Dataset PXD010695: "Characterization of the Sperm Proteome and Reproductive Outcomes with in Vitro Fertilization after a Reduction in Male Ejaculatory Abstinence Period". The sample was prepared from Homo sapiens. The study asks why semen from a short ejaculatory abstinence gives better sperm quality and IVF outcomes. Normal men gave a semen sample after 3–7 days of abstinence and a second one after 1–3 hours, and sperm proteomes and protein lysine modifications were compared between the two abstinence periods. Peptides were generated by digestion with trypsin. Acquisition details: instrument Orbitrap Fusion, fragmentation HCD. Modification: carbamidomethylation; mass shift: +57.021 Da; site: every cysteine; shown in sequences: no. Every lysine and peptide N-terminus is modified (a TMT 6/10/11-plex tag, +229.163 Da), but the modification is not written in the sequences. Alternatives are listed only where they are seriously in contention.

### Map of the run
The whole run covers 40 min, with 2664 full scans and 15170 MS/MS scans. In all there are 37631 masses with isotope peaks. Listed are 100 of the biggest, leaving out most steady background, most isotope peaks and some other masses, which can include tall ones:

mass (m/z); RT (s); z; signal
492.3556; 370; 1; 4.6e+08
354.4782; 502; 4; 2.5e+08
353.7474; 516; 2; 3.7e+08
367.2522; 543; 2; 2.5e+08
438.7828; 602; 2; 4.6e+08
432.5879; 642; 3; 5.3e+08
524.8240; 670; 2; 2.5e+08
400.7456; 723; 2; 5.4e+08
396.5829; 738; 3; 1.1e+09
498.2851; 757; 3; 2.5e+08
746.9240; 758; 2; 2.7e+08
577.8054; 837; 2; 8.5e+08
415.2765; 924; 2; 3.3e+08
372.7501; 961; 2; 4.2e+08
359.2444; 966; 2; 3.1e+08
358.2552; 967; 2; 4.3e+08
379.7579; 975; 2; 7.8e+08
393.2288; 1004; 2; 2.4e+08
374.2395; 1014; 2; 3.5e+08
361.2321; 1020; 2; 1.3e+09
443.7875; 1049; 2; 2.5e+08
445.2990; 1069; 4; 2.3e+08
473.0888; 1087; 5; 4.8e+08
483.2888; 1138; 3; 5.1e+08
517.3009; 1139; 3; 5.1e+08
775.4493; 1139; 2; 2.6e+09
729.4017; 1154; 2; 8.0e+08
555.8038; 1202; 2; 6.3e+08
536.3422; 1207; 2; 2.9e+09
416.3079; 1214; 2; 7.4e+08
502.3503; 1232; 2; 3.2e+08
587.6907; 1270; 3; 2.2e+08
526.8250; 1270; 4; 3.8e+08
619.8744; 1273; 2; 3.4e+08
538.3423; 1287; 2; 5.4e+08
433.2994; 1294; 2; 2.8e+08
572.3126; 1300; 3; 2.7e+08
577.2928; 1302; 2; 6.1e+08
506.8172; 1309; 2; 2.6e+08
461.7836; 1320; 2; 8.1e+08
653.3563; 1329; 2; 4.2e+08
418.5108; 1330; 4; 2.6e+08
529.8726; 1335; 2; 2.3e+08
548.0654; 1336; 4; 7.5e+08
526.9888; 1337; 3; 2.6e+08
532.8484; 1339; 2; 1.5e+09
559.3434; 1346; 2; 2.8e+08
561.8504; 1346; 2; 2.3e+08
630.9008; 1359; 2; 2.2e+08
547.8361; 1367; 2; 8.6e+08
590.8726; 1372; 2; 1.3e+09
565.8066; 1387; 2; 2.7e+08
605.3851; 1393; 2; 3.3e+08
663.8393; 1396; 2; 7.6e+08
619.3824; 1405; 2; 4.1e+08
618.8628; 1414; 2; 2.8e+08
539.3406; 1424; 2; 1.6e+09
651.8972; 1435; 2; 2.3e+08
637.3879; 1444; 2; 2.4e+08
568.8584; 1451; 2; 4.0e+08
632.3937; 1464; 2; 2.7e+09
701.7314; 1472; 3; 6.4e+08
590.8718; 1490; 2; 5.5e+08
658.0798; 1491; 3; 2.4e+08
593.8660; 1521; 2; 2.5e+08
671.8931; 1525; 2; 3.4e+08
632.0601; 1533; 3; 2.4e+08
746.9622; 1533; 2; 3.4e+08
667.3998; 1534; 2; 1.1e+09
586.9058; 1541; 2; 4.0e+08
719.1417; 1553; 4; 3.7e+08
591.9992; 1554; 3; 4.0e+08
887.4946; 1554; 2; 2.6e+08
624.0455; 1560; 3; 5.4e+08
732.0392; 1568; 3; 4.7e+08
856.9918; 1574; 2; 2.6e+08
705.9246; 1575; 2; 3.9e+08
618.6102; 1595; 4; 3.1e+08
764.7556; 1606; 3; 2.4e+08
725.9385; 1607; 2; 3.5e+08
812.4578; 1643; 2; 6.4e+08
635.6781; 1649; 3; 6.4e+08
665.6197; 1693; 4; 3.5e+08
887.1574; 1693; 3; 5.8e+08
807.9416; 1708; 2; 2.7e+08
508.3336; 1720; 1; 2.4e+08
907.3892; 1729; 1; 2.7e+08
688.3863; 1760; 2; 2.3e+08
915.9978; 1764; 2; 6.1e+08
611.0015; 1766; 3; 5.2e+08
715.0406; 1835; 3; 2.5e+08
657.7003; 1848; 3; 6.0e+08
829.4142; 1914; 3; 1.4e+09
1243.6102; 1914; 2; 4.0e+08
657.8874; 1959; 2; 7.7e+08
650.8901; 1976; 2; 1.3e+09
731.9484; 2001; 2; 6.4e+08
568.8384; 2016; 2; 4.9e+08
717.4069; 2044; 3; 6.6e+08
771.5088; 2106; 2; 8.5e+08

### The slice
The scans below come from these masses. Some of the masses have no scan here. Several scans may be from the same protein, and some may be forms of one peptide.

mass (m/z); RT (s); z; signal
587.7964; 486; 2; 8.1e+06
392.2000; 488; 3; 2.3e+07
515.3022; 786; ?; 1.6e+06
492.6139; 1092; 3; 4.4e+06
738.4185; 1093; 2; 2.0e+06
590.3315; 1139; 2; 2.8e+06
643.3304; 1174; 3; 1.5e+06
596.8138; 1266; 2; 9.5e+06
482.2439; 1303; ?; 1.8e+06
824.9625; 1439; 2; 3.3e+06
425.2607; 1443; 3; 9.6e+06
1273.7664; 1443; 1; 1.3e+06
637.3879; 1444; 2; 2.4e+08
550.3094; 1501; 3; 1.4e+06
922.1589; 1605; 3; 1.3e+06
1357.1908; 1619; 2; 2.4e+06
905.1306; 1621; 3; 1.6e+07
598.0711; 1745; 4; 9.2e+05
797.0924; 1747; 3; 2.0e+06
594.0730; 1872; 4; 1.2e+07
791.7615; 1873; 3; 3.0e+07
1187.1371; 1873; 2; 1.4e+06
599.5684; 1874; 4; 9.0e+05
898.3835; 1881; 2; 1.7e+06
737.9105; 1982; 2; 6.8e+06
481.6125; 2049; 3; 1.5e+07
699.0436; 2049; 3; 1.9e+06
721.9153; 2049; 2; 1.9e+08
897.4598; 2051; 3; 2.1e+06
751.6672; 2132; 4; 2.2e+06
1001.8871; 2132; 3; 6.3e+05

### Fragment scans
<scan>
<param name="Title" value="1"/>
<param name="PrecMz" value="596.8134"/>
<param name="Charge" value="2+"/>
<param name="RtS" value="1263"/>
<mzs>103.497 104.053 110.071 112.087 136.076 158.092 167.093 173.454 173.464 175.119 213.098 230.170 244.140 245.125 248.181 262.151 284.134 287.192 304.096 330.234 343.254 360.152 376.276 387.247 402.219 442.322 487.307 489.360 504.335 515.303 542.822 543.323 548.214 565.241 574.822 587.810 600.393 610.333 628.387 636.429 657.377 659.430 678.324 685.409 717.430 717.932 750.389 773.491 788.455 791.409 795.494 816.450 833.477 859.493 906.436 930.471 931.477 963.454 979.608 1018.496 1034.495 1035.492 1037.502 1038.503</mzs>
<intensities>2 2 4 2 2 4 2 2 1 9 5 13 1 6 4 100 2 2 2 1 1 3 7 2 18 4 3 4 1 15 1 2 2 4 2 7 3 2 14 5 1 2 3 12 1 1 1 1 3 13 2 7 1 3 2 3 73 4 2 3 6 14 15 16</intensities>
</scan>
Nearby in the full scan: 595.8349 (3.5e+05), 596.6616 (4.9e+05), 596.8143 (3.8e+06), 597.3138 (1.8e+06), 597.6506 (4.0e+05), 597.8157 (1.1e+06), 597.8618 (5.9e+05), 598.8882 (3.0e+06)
Best match: GDLIGMDSR
Certainty: 0.99
Ion assignments: y1 = 175.119, y2 = 262.151, y5 = 565.241, y6 = 678.324, y7 = 791.409, y8 = 906.436, b1 = 287.192, b2 = 402.219, b3 = 515.303, b4 = 628.387, b5 = 685.409, b6 = 816.450, b7 = 931.477, y1-17 = 158.092, y2-18 = 244.140, y2-17 = 245.125, y3-17 = 360.152, y5-17 = 548.214, a3 = 487.307, a4 = 600.393, a6 = 788.455, parent-18^2 = 587.810, int. GMD = 304.096, imm M = 104.053, imm R-17 = 112.087, cleaved tag = 230.170

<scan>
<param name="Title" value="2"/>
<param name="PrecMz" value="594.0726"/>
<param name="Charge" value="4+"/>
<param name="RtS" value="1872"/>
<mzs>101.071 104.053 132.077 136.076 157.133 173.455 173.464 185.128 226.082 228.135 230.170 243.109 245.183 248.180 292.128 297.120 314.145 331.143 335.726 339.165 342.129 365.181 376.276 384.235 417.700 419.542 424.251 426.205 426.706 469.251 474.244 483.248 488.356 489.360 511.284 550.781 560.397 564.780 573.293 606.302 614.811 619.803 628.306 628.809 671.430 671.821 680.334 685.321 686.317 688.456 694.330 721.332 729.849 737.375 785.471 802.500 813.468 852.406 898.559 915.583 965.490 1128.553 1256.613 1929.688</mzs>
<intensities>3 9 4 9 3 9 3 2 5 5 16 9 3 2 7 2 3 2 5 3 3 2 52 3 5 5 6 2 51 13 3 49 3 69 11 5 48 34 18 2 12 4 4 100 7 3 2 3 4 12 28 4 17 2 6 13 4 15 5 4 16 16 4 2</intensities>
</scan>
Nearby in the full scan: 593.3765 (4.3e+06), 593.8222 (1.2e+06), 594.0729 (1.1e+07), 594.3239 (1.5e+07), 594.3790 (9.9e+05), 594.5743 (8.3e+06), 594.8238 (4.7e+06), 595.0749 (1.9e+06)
Best match: GHSPEDIYQMALNQALK
Certainty: 0.99
Ion assignments: y1 = 376.276, y2 = 489.360, y2^2 = 245.183, y3 = 560.397, y4 = 688.456, y5 = 802.500, y6 = 915.583, b2 = 424.251, b3 = 511.284, b5 = 737.375, b6 = 852.406, b6^2 = 426.706, b7 = 965.490, b7^2 = 483.248, b8 = 1128.553, b8^2 = 564.780, b9 = 1256.613, b9^2 = 628.809, b10^2 = 694.330, b11^2 = 729.849, y4-17 = 671.430, y5-17 = 785.471, y6-17 = 898.559, b6-18^2 = 417.700, b7-18^2 = 474.244, b9-18^2 = 619.803, b10-18^2 = 685.321, b11-17^2 = 721.332, int. AL-28 = 157.133, int. AL = 185.128, int. LN = 228.135, int. NQ = 243.109, int. YQ = 292.128, int. NQA = 314.145, int. QMA = 331.143, int. PED = 342.129, imm Q = 101.071, imm M = 104.053, imm Y = 136.076, cleaved tag = 230.170

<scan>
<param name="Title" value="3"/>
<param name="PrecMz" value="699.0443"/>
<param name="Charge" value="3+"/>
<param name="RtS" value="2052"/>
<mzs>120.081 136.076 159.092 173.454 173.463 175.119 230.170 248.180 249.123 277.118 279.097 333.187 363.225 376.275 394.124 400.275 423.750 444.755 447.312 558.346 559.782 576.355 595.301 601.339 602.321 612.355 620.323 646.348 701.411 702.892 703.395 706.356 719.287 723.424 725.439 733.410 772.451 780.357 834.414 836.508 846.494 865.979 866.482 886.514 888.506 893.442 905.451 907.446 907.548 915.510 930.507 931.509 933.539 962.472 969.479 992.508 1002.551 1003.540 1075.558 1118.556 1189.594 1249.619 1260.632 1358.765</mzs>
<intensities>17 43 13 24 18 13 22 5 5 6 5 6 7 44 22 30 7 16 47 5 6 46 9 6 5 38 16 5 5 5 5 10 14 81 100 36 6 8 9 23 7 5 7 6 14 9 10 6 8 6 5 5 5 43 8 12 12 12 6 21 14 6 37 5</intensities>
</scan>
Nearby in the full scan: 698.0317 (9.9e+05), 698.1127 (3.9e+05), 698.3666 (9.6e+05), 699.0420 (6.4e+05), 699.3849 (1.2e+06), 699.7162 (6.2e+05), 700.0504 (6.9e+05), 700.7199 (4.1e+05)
Best match: GMTTLLSSLGAQ[+0.9840]CVIASR
Certainty: 0.60
Ion assignments: y1 = 175.119, y3 = 333.187, y7 = 834.414, y8 = 905.451, y9 = 962.472, y10 = 1075.558, y12 = 1249.619, b4 = 620.323, b5 = 733.410, b6 = 846.494, b4-18 = 602.321, b7-18 = 915.510, b8-18 = 1002.551, cleaved tag = 230.170

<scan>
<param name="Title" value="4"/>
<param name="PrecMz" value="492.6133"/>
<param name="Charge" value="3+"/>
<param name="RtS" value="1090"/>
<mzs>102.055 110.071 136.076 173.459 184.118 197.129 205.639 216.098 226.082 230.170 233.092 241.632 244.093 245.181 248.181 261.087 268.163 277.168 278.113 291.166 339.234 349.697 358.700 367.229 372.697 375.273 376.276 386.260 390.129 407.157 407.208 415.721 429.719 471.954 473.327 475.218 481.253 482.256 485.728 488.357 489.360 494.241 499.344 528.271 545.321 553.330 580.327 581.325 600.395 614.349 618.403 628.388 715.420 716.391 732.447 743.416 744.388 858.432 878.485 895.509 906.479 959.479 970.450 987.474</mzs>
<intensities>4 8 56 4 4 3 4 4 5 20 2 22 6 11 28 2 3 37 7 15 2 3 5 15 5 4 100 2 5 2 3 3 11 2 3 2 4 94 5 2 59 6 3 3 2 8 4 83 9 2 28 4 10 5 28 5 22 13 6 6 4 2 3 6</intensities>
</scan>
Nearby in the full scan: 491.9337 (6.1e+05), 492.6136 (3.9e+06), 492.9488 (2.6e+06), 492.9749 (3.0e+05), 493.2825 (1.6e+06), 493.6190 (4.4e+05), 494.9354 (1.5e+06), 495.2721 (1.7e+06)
Best match: HDVYNELK
Certainty: 0.99
Ion assignments: y1 = 376.276, y2 = 489.360, y2^2 = 245.181, y3 = 618.403, y4 = 732.447, y5 = 895.509, b1 = 367.229, b1^2 = 184.118, b2 = 482.256, b2^2 = 241.632, b3 = 581.325, b3^2 = 291.166, b4 = 744.388, b4^2 = 372.697, b5 = 858.432, b5^2 = 429.719, b6 = 987.474, b6^2 = 494.241, y3-18 = 600.395, y4-17 = 715.420, y5-17 = 878.485, b6-17 = 970.450, b6-17^2 = 485.728, a1 = 339.234, a3 = 553.330, a4 = 716.391, a6 = 959.479, int. NE-28 = 216.098, int. NE-18 = 226.082, int. NE = 244.093, int. YN = 278.113, int. YNE = 407.157, imm E = 102.055, imm H = 110.071, imm Y = 136.076, cleaved tag = 230.170

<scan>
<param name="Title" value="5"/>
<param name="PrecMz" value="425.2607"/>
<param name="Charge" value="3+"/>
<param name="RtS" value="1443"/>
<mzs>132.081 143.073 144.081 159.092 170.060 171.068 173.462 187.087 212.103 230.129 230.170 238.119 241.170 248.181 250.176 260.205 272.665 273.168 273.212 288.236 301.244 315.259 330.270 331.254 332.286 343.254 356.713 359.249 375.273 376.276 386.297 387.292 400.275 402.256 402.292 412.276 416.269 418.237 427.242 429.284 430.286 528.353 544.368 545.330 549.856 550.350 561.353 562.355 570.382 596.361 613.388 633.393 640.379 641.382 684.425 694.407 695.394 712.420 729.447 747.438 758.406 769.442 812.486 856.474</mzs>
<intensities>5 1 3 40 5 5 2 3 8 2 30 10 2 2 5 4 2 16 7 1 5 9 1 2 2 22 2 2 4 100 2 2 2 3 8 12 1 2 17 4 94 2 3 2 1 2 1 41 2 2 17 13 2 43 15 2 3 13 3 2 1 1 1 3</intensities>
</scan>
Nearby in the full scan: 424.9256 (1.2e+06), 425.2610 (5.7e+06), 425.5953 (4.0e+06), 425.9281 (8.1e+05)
Best match: LSPNAWK
Certainty: 0.99
Ion assignments: y1 = 376.276, y2 = 562.355, y3 = 633.393, y4 = 747.438, b1 = 343.254, b2 = 430.286, b4 = 641.382, b5 = 712.420, y1-17 = 359.249, y2-17 = 545.330, y2-17^2 = 273.168, b2-18 = 412.276, b5-18 = 694.407, b5-17 = 695.394, a1 = 315.259, a2 = 402.292, a4 = 613.388, a5 = 684.425, int. PN = 212.103, imm W = 159.092, cleaved tag = 230.170

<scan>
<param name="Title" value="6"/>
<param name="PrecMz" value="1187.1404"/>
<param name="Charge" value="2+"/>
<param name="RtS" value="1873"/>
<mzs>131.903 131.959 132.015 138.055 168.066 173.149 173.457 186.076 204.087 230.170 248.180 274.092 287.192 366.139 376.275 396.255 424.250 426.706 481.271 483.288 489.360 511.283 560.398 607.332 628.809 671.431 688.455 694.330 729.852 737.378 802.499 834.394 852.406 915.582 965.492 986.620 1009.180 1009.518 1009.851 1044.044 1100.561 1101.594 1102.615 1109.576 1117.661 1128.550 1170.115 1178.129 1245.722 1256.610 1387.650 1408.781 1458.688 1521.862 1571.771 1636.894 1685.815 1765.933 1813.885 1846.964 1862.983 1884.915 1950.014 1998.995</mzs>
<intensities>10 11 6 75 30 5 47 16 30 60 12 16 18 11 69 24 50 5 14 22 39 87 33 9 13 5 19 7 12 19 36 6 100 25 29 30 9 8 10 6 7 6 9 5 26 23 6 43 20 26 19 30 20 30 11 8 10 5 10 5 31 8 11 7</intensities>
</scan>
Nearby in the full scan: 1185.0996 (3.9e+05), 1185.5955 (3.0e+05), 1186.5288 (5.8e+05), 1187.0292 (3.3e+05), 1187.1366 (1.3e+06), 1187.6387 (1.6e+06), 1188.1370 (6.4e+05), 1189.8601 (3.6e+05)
The same neutral mass as scan 2, in a different charge state and at about the same time. The peaks in common include scan 2's b10^2, b11^2, y1, y2, y3, y4, y5 and y6.
Best match: GHSPEDIYQMALNQALK
Certainty: 0.99
Ion assignments: y1 = 376.275, y2 = 489.360, y3 = 560.398, y4 = 688.455, y5 = 802.499, y6 = 915.582, y7 = 986.620, y8 = 1117.661, y9 = 1245.722, y10 = 1408.781, y11 = 1521.862, y12 = 1636.894, y13 = 1765.933, y14 = 1862.983, y15 = 1950.014, y16^2 = 1044.044, b1 = 287.192, b2 = 424.250, b3 = 511.283, b5 = 737.378, b6 = 852.406, b7 = 965.492, b8 = 1128.550, b9 = 1256.610, b9^2 = 628.809, b10 = 1387.650, b10^2 = 694.330, b11 = 1458.688, b11^2 = 729.852, b12 = 1571.771, b13 = 1685.815, b14 = 1813.885, b15 = 1884.915, y4-17 = 671.431, b6-18 = 834.394, a2 = 396.255, a3 = 483.288, a8 = 1100.561, parent-18^2 = 1178.129, cleaved tag = 230.170

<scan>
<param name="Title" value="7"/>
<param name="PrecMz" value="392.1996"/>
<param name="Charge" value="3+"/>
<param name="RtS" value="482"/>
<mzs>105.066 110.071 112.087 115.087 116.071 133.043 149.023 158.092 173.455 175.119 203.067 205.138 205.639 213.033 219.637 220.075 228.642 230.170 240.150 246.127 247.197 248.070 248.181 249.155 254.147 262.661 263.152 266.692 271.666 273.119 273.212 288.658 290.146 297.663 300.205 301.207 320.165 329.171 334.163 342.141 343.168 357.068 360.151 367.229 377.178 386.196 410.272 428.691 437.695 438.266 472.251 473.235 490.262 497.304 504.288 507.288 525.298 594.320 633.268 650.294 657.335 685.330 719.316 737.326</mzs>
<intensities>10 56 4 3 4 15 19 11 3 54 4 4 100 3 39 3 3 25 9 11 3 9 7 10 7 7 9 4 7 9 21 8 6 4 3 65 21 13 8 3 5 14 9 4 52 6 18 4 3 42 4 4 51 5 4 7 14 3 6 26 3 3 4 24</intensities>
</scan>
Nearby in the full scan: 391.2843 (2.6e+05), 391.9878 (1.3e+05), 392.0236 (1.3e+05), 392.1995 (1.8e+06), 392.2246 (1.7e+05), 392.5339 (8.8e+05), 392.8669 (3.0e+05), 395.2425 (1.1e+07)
Best match: AHSCLSDR
Certainty: 0.99
Ion assignments: y1 = 175.119, y2 = 290.146, y3 = 377.178, y4 = 490.262, y5 = 650.294, y6 = 737.326, y7^2 = 437.695, b1 = 301.207, b2 = 438.266, b2^2 = 219.637, b3 = 525.298, b3^2 = 263.152, b4 = 685.330, b4^2 = 343.168, y1-17 = 158.092, y2-17 = 273.119, y3-17 = 360.151, y4-18 = 472.251, y4-17 = 473.235, y5-17 = 633.268, y6-18 = 719.316, y7-18^2 = 428.691, b3-18 = 507.288, b3-18^2 = 254.147, b4-18^2 = 334.163, a1 = 273.212, a2 = 410.272, a3 = 497.304, a4 = 657.335, parent-18^3 = 386.196, int. SD = 203.067, int. SC-28 = 220.075, int. SC = 248.070, imm H = 110.071, imm R-17 = 112.087, imm C(cam) = 133.043, cleaved tag = 230.170

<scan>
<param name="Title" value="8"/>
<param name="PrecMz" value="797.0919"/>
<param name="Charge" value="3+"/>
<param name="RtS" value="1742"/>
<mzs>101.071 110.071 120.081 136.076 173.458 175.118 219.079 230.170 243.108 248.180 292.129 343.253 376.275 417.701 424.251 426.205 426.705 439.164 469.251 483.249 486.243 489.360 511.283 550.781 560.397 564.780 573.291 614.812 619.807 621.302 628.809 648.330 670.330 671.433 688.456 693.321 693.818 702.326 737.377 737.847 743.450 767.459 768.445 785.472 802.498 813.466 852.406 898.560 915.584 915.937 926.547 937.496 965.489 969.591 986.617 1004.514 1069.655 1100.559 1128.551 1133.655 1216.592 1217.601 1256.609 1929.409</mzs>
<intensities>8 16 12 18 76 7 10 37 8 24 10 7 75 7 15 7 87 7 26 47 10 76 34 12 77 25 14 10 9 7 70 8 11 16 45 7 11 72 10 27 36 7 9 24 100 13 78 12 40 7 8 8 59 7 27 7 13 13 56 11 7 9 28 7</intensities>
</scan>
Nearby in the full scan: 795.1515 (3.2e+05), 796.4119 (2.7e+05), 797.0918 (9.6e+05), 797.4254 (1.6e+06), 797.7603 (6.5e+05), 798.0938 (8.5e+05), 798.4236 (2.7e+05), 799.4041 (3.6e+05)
Compared with scan 6, this peptide measures about 15.99 Da heavier. Shared peaks include that scan's b9^2, y1, y2, y3, y4, y5, y6 and y7. Moved by the same mass, divided by the ion's charge: scan 6's b10^2 to 702.326, b11^2 to 737.847, y8 to 1133.655.
Best match: GHSPEDIYQM[+15.9949]ALNQALK
Certainty: 0.99
Ion assignments: y1 = 376.275, y2 = 489.360, y3 = 560.397, y4 = 688.456, y5 = 802.498, y6 = 915.584, y7 = 986.617, y8 = 1133.655, b2 = 424.251, b3 = 511.283, b5 = 737.377, b6 = 852.406, b6^2 = 426.705, b7 = 965.489, b7^2 = 483.249, b8 = 1128.551, b8^2 = 564.780, b9 = 1256.609, b9^2 = 628.809, b10^2 = 702.326, b11^2 = 737.847, y4-17 = 671.433, y5-17 = 785.472, y6-17 = 898.560, y7-17 = 969.591, y8-64 = 1069.655, b6-18^2 = 417.701, b9-18^2 = 619.807, b10-18^2 = 693.321, b10-17^2 = 693.818, a7 = 937.496, a8 = 1100.559, int. M[+15.9949]A = 219.079, int. NQ = 243.108, int. YQ = 292.129, int. YQM[+15.9949] = 439.164, imm Q = 101.071, imm H = 110.071, imm Y = 136.076, cleaved tag = 230.170

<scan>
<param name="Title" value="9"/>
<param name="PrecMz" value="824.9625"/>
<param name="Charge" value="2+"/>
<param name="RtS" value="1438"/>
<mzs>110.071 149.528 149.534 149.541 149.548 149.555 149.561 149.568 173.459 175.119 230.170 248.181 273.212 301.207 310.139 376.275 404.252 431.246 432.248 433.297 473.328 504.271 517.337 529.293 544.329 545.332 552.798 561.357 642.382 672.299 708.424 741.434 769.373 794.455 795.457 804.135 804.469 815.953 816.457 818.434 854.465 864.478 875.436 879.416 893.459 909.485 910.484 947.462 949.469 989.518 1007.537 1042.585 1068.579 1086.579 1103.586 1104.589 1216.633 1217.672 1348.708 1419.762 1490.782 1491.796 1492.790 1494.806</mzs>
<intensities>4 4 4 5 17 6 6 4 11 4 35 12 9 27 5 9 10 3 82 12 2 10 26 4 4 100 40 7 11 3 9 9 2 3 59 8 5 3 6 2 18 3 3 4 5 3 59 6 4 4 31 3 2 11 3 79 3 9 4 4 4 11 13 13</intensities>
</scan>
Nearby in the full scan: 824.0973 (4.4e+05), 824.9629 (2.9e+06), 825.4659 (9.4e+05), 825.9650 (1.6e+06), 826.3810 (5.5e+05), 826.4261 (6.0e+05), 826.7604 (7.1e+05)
Best match: AMLPPN[+0.9840]SFQGK
Certainty: 0.99
Ion assignments: y1 = 376.275, y2 = 433.297, y3 = 561.357, y4 = 708.424, y5 = 795.457, y6 = 910.484, y7 = 1007.537, y7^2 = 504.271, y8 = 1104.589, y8^2 = 552.798, y9 = 1217.672, y10 = 1348.708, b1 = 301.207, b2 = 432.248, b3 = 545.332, b4 = 642.382, b6 = 854.465, b9 = 1216.633, y3-17 = 544.329, y6-17 = 893.459, y7-18 = 989.518, y8-18 = 1086.579, a1 = 273.212, a2 = 404.252, a3 = 517.337, parent-18^2 = 815.953, int. PPN[+0.9840] = 310.139, int. PPN[+0.9840]SFQ = 672.299, cleaved tag = 230.170

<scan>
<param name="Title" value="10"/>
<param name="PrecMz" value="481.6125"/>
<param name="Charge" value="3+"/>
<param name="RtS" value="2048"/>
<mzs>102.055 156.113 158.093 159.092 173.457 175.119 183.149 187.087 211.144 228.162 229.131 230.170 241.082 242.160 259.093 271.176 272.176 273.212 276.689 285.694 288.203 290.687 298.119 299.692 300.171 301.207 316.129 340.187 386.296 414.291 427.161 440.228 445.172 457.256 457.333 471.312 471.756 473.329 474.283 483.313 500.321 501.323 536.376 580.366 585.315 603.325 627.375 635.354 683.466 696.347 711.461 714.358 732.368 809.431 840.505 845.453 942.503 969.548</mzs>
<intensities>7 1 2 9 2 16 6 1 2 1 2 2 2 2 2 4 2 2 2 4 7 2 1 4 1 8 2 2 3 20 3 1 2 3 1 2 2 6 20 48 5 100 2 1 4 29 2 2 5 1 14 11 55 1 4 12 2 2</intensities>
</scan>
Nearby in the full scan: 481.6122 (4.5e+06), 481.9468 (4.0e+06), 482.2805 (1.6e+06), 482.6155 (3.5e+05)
Best match: ALSPLEEWLR
Certainty: 0.99
Ion assignments: y1 = 175.119, y2 = 288.203, y3 = 474.283, y4 = 603.325, y5 = 732.368, y6 = 845.453, y7 = 942.503, y7^2 = 471.756, b1 = 301.207, b2 = 414.291, b3 = 501.323, b5 = 711.461, b6 = 840.505, b7 = 969.548, y1-17 = 158.093, y2-17 = 271.176, y3-17 = 457.256, y3-17^2 = 229.131, y4-18 = 585.315, y5-18 = 714.358, b3-18 = 483.313, b4-18 = 580.366, a1 = 273.212, a2 = 386.296, a3 = 473.329, a5 = 683.466, int. PL-28 = 183.149, int. PL = 211.144, int. EE-18 = 241.082, int. EE = 259.093, int. WL-28 = 272.176, int. EW-18 = 298.119, int. WL = 300.171, int. EW = 316.129, int. PLE = 340.187, int. EEW-18 = 427.161, int. EEW = 445.172, imm E = 102.055, imm W = 159.092, cleaved tag = 230.170

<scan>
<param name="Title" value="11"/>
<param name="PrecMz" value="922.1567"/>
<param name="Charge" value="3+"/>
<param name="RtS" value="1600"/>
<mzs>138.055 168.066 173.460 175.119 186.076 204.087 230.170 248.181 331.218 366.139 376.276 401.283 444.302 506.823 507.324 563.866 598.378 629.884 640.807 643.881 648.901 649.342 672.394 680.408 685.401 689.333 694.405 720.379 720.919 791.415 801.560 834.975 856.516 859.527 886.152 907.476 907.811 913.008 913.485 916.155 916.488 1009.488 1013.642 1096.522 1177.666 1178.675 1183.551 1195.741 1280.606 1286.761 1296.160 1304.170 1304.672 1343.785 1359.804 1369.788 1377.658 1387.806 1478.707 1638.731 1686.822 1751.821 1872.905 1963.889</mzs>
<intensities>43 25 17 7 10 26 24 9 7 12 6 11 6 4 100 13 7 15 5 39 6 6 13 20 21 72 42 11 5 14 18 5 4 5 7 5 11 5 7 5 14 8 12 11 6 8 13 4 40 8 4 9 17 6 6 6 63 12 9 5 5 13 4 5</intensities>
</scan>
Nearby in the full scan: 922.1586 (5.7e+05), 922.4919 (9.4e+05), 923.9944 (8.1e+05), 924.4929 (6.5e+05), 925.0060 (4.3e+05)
Best match: TLKPDICTPPSSSMAAFANAAR
Certainty: 0.99
Ion assignments: y1 = 175.119, y6 = 649.342, y7 = 720.379, y8 = 791.415, y10 = 1009.488, y11 = 1096.522, y12 = 1183.551, y13 = 1280.606, y13^2 = 640.807, y14 = 1377.658, y14^2 = 689.333, y15 = 1478.707, y16 = 1638.731, y17 = 1751.821, y19 = 1963.889, b1 = 331.218, b2 = 444.302, b3 = 801.560, b3^2 = 401.283, b5 = 1013.642, b5^2 = 507.324, b6^2 = 563.866, b7 = 1286.761, b7^2 = 643.881, b8 = 1387.806, b8^2 = 694.405, b11^2 = 834.975, b8-18 = 1369.788, b8-18^2 = 685.401, b13-18^2 = 913.008, b13-17^2 = 913.485, a8 = 1359.804, parent-18^3 = 916.155, parent-17^3 = 916.488, cleaved tag = 230.170

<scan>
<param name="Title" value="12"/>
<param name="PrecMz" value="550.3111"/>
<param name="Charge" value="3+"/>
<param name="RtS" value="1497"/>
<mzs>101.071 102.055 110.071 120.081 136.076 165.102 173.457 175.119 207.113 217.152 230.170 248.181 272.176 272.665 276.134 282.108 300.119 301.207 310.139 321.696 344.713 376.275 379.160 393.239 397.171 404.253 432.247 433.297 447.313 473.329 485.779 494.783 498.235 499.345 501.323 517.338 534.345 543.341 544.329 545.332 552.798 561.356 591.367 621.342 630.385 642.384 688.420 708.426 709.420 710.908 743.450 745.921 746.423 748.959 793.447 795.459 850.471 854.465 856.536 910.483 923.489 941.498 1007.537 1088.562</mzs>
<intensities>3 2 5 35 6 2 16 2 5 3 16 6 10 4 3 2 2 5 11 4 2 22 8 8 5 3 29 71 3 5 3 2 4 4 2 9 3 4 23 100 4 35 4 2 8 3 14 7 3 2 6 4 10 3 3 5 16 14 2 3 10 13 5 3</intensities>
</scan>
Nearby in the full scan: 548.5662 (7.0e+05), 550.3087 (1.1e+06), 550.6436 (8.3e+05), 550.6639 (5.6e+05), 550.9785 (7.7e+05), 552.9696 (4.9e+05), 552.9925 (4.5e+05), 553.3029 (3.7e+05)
The same neutral mass as scan 9, in a different charge state. Recurring here: that scan's y1, y2, y3, y4, y5, y6, y7 and y8^2.
Best match: AMLPPN[+0.9840]SFQGK
Certainty: 0.99
Ion assignments: y1 = 376.275, y2 = 433.297, y2^2 = 217.152, y3 = 561.356, y4 = 708.426, y5 = 795.459, y6 = 910.483, y7 = 1007.537, y8^2 = 552.798, b1 = 301.207, b2 = 432.247, b3 = 545.332, b4 = 642.384, b6 = 854.465, b7 = 941.498, b8 = 1088.562, y3-18 = 543.341, y3-17 = 544.329, y3-17^2 = 272.665, b7-18 = 923.489, a2 = 404.253, a3 = 517.338, int. FQ = 276.134, int. PN[+0.9840]S-18 = 282.108, int. PN[+0.9840]S = 300.119, int. PPN[+0.9840] = 310.139, int. PPN[+0.9840]S = 397.171, imm Q = 101.071, imm F = 120.081, cleaved tag = 230.170

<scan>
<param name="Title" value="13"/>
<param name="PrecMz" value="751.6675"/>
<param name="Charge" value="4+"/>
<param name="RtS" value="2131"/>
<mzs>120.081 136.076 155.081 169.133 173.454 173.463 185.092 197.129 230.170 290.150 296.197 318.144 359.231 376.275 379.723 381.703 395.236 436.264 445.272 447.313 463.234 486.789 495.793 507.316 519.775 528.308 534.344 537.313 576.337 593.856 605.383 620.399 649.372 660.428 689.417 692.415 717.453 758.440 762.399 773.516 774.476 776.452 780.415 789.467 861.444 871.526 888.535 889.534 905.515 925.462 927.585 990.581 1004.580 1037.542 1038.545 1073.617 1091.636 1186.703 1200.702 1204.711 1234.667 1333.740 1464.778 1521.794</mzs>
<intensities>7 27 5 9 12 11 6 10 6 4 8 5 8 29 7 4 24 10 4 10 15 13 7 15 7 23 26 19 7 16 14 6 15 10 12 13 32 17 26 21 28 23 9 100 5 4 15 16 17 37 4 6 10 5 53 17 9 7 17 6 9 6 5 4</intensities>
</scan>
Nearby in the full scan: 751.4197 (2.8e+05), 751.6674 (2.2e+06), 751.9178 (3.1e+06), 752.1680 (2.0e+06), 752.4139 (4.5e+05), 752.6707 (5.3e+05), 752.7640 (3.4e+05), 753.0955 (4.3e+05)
Best match: GAAFLSITTIYAETGSGFVVPSASAK
Certainty: 0.99
Ion assignments: y1 = 376.275, y2 = 447.313, y3 = 534.344, y4 = 605.383, y5 = 692.415, y6 = 789.467, y6^2 = 395.236, y7 = 888.535, b4 = 576.337, b5 = 689.417, b6 = 776.452, b7 = 889.534, b8 = 990.581, b9 = 1091.636, b10 = 1204.711, b6-18 = 758.440, b7-18 = 871.526, b9-18 = 1073.617, b10-18 = 1186.703, int. VP-28 = 169.133, int. PS = 185.092, int. VP = 197.129, int. AAF = 290.150, int. VVP = 296.197, imm F = 120.081, imm Y = 136.076, cleaved tag = 230.170

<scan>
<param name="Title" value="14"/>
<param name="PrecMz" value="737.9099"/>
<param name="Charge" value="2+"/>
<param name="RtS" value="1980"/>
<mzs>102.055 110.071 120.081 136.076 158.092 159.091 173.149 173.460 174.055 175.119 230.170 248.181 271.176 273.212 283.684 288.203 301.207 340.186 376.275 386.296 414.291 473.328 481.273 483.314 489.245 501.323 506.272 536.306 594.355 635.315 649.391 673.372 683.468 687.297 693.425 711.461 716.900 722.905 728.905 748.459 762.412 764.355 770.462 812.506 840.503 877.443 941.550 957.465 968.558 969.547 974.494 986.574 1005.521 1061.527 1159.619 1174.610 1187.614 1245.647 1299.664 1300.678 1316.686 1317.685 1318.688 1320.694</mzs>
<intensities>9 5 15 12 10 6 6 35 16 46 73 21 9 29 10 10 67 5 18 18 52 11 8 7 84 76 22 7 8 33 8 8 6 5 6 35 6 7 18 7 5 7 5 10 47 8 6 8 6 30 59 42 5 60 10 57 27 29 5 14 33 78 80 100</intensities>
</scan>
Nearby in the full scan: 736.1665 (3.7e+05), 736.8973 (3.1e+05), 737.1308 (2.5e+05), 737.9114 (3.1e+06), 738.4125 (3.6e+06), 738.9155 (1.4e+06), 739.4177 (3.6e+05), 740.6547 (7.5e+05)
Compared with scan 10, the neutral mass is about 31.99 Da heavier. Shared peaks include scan 10's b1, b2, b3, b5, b6, b7, y1 and y2. Shifted by that mass: that scan's y3 to 506.272, y4 to 635.315, y5 to 764.355, y6 to 877.443, y7 to 974.494.
Best match: ALSPLEEW[+31.9898]LR
Certainty: 0.90
Ion assignments: y1 = 175.119, y2 = 288.203, y3 = 506.272, y4 = 635.315, y5 = 764.355, y6 = 877.443, y7 = 974.494, y8 = 1061.527, y9 = 1174.610, b1 = 301.207, b2 = 414.291, b3 = 501.323, b5 = 711.461, b6 = 840.503, b7 = 969.547, b8 = 1187.614, y1-17 = 158.092, y2-17 = 271.176, y3-17 = 489.245, y7-17 = 957.465, b3-18 = 483.314, a1 = 273.212, a2 = 386.296, a3 = 473.328, a5 = 683.468, a6 = 812.506, a7 = 941.550, a8 = 1159.619, parent-18^2 = 728.905, int. PLE = 340.186, int. PLEEW[+31.9898] = 687.297, imm E = 102.055, imm W = 159.091, cleaved tag = 230.170

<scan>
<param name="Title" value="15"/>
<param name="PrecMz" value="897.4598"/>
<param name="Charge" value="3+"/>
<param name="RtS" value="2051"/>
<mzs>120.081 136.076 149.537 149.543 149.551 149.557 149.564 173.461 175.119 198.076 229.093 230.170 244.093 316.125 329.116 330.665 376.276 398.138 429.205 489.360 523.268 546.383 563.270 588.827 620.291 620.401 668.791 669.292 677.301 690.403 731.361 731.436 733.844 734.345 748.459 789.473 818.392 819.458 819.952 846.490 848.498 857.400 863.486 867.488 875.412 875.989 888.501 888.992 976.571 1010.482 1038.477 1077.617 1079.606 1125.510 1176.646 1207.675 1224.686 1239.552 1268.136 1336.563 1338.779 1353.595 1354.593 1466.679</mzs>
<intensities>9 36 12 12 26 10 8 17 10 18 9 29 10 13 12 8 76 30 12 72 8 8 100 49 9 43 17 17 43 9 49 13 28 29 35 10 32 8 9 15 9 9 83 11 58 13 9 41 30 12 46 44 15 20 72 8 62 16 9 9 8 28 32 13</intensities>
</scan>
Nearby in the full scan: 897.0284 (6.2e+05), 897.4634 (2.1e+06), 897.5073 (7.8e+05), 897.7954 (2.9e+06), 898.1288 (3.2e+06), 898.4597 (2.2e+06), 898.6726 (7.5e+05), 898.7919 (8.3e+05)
Best match: SMDPASGYSNNIFTIDQMLK
Certainty: 0.99
Ion assignments: y1 = 376.276, y2 = 489.360, y3 = 620.401, y4 = 748.459, y5 = 863.486, y6 = 976.571, y7 = 1077.617, y8 = 1224.686, b3 = 563.270, b5 = 731.361, b6 = 818.392, b7 = 875.412, b8 = 1038.477, b9 = 1125.510, b10 = 1239.552, b11 = 1353.595, b12 = 1466.679, y4-17 = 731.436, b7-18 = 857.400, b11-17 = 1336.563, a8 = 1010.482, int. NN = 229.093, int. DQ = 244.093, int. SNN = 316.125, imm F = 120.081, imm Y = 136.076, cleaved tag = 230.170, b11 iso1 = 1354.593

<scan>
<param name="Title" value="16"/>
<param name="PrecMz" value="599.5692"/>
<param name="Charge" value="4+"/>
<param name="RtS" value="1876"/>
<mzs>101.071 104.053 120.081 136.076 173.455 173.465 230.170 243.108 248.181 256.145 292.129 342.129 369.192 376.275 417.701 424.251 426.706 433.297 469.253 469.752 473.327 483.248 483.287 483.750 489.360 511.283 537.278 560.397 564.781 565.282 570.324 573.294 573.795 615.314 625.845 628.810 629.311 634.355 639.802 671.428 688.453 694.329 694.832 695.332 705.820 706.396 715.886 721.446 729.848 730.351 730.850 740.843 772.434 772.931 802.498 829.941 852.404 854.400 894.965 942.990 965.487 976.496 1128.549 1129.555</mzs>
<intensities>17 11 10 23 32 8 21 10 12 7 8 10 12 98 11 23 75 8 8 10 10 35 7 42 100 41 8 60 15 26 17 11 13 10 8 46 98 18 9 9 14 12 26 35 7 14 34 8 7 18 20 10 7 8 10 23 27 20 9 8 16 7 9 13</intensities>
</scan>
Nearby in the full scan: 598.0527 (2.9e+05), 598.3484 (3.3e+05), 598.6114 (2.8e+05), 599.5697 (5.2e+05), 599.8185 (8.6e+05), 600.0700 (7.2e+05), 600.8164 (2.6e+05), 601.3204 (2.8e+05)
Best match: unidentified

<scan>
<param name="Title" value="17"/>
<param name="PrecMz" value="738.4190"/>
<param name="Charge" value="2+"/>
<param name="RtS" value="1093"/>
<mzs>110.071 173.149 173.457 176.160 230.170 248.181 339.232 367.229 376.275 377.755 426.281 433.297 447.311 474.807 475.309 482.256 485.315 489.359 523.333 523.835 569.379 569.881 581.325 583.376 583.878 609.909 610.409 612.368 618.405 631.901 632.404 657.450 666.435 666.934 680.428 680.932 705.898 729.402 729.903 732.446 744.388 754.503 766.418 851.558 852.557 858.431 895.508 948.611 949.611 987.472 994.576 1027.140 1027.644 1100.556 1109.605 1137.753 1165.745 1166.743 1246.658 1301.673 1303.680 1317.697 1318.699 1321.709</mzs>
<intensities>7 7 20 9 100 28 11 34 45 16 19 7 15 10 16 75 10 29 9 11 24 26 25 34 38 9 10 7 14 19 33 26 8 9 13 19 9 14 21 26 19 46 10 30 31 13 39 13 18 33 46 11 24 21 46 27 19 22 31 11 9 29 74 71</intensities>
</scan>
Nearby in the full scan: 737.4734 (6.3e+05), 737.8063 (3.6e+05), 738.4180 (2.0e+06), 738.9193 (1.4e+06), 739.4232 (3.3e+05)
The same neutral mass as scan 4, at another charge and at about the same time. Recurring here: that scan's b4, b5, b6, y1, y2, y3, y4 and y5.
Best match: HDVYNELK
Certainty: 0.99
Ion assignments: y1 = 376.275, y2 = 489.359, y3 = 618.405, y4 = 732.446, y5 = 895.508, y6 = 994.576, y7 = 1109.605, b1 = 367.229, b2 = 482.256, b3 = 581.325, b4 = 744.388, b5 = 858.431, b6 = 987.472, b7 = 1100.556, a1 = 339.232, parent-17^2 = 729.903, imm H = 110.071, cleaved tag = 230.170
Likely interfering peptide: RPEKPVPPPPPIAK (3+), giving y2 = 447.311, b3 = 612.368, y4 = 657.450, y5 = 754.503, y6 = 851.558, y7 = 948.611, b6 = 1165.745

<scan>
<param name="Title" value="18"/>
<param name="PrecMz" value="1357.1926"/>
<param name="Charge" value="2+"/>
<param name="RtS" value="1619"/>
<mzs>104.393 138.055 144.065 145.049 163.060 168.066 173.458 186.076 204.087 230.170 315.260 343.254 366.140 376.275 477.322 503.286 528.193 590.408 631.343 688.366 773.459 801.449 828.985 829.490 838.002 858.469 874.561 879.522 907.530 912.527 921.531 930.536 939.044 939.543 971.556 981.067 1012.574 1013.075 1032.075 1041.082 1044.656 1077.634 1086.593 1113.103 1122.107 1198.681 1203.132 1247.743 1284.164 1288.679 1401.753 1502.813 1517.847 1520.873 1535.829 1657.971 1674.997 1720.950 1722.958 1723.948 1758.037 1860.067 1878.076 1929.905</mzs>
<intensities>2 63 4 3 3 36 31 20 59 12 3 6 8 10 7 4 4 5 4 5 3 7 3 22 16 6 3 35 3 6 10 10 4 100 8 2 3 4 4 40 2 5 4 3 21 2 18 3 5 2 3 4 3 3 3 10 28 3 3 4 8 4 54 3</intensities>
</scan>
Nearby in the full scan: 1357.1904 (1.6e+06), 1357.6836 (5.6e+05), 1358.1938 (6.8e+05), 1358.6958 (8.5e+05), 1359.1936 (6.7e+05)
Best match: LCQGLGLNLTK carrying about 1038 Da of N-glycan of unsettled composition
Certainty: 0.90
Ion assignments: y1 = 376.275, y2 = 477.322, y3 = 590.408, y6 = 874.561, y8 = 1044.656, b1 = 343.254, b2 = 503.286, b3 = 631.343, b4 = 688.366, b5 = 801.449, b6 = 858.469, b7 = 971.556, b9 = 1198.681, a1 = 315.260, a5 = 773.459, HexNAc fragment = 138.055, HexNAc fragment = 144.065, HexNAc-2H2O = 168.066, HexNAc-H2O = 186.076, HexNAc = 204.087, HexHexNAc = 366.140, Hex2HexNAc = 528.193, Y0^2 = 838.002, Y1^2 = 939.543, Y1+Fuc^2 = 1012.574, Y2^2 = 1041.082, Y3^2 = 1122.107, Y4^2 = 1203.132, Y5^2 = 1284.164, Y0 = 1674.997, Y1 = 1878.076, cleaved tag = 230.170, Y1+Fuc^2 iso1 = 1013.075

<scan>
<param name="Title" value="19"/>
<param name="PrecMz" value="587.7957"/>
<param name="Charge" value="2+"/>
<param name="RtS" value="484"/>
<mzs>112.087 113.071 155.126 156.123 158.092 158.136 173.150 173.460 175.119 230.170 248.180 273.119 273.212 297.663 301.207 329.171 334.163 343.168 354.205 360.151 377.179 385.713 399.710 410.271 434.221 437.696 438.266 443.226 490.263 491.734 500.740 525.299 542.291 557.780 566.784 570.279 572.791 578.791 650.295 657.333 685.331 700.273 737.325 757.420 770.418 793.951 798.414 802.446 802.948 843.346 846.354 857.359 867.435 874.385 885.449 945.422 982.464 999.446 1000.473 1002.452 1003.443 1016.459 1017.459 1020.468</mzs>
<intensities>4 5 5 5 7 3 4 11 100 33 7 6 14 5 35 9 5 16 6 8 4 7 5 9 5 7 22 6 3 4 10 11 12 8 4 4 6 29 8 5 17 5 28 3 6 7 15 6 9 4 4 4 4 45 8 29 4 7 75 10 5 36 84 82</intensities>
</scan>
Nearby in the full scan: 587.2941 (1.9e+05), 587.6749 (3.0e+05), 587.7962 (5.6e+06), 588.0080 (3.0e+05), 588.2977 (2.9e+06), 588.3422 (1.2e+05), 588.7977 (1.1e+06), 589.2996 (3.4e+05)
Same neutral mass as scan 7, at another charge and at about the same time. The peaks in common include that scan's b4, b4^2, y1, y3, y4, y5, y6 and y7^2.
Best match: AHSCLSDR
Certainty: 0.99
Ion assignments: y1 = 175.119, y3 = 377.179, y4 = 490.263, y5 = 650.295, y6 = 737.325, y7 = 874.385, y7^2 = 437.696, b1 = 301.207, b2 = 438.266, b3 = 525.299, b4 = 685.331, b4^2 = 343.168, b5 = 798.414, b5^2 = 399.710, b6 = 885.449, b6^2 = 443.226, b7 = 1000.473, b7^2 = 500.740, y1-17 = 158.092, y2-17 = 273.119, y3-17 = 360.151, y7-17 = 857.359, b4-18^2 = 334.163, b6-18 = 867.435, b6-18^2 = 434.221, b7-18 = 982.464, b7-18^2 = 491.734, a1 = 273.212, a2 = 410.271, a4 = 657.333, a5 = 770.418, parent-18^2 = 578.791, imm R-17 = 112.087, cleaved tag = 230.170

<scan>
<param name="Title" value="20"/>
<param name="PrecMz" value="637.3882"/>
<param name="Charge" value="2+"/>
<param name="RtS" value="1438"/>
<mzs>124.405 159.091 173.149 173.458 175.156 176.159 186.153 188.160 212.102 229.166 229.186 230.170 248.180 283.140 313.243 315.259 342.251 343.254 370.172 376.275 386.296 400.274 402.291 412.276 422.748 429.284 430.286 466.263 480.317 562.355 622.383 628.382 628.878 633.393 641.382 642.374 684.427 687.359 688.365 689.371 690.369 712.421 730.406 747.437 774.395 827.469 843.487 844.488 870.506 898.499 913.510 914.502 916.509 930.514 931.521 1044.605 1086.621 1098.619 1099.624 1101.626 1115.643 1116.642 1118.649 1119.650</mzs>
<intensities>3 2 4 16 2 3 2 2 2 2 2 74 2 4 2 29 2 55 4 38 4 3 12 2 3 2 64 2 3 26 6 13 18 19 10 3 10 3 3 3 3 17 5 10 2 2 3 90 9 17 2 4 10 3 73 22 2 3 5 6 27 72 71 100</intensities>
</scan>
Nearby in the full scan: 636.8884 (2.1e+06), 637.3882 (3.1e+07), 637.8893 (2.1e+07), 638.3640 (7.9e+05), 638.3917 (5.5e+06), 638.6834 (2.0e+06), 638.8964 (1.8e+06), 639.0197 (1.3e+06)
Same neutral mass as scan 5, at another charge and at about the same time. Shared peaks include scan 5's b1, b2, b4, b5, y1, y2, y3 and y4.
Best match: LSPNAWK
Certainty: 0.99
Ion assignments: y1 = 376.275, y2 = 562.355, y3 = 633.393, y4 = 747.437, y5 = 844.488, y5^2 = 422.748, y6 = 931.521, y6^2 = 466.263, b1 = 343.254, b2 = 430.286, b4 = 641.382, b5 = 712.421, b6 = 898.499, y4-17 = 730.406, y5-17 = 827.469, y6-18 = 913.510, y6-17 = 914.502, b2-18 = 412.276, a1 = 315.259, a2 = 402.291, a5 = 684.427, a6 = 870.506, parent-18^2 = 628.382, parent-17^2 = 628.878, int. PN = 212.102, int. PNA = 283.140, int. SPNA = 370.172, imm W = 159.091, cleaved tag = 230.170

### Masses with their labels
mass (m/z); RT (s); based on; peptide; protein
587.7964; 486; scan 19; AHSCLSDR; IL4I1
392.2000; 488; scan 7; AHSCLSDR; IL4I1
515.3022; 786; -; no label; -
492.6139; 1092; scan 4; HDVYNELK; EFCAB3
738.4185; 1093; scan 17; HDVYNELK; EFCAB3
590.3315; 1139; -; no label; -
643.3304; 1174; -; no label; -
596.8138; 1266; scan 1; GDLIGMDSR; EFCAB3
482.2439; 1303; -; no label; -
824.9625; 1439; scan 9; AMLPPN[+0.9840]SFQGK; DECR1
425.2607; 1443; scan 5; LSPNAWK; DECR1
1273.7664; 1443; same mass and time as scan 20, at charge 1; LSPNAWK; DECR1
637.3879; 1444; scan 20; LSPNAWK; DECR1
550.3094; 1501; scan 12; AMLPPN[+0.9840]SFQGK; DECR1
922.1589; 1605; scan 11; TLKPDICTPPSSSMAAFANAAR; EFCAB3
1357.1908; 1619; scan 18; LCQGLGLNLTK carrying about 1038 Da of N-glycan of unsettled composition; IL4I1
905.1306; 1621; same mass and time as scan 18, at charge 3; LCQGLGLNLTK carrying about 1038 Da of N-glycan of unsettled composition; IL4I1
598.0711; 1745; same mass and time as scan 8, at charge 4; GHSPEDIYQM[+15.9949]ALNQALK; IL4I1
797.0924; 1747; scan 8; GHSPEDIYQM[+15.9949]ALNQALK; IL4I1
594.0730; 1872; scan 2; GHSPEDIYQMALNQALK; IL4I1
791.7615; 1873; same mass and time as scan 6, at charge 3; GHSPEDIYQMALNQALK; IL4I1
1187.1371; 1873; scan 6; GHSPEDIYQMALNQALK; IL4I1
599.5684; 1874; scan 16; no label; -
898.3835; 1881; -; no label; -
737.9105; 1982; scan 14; ALSPLEEW[+31.9898]LR; VARS1
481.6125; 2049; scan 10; ALSPLEEWLR; VARS1
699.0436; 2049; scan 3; GMTTLLSSLGAQ[+0.9840]CVIASR (uncertain); DECR1, if the peptide is right
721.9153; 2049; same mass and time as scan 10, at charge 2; ALSPLEEWLR; VARS1
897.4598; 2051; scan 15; SMDPASGYSNNIFTIDQMLK; EFCAB3
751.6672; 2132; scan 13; GAAFLSITTIYAETGSGFVVPSASAK; DECR1
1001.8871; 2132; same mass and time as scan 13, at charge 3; GAAFLSITTIYAETGSGFVVPSASAK; DECR1

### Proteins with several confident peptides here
- Scans 1, 4, 11, 15 and 17: 4 peptides of EF-hand calcium-binding domain-containing protein 3 (EFCAB3, Q8N7B9). These scans cover residues 86-93, 189-210, 295-314 and 359-367 of its 438 residues.
- Scans 2, 6, 7, 8, 18 and 19: 3 peptides of L-amino-acid oxidase (IL4I1, Q96RQ9). These scans cover residues 127-137, 176-192 and 249-256 of its 567 residues.
- Scans 5, 9, 12, 13 and 20: 3 peptides of 2,4-dienoyl-CoA reductase [(3E)-enoyl-CoA-producing], mitochondrial (DECR1, Q16698). These scans cover residues 50-60, 156-162 and 189-214 of its 335 residues. Scan 3 may belong here too.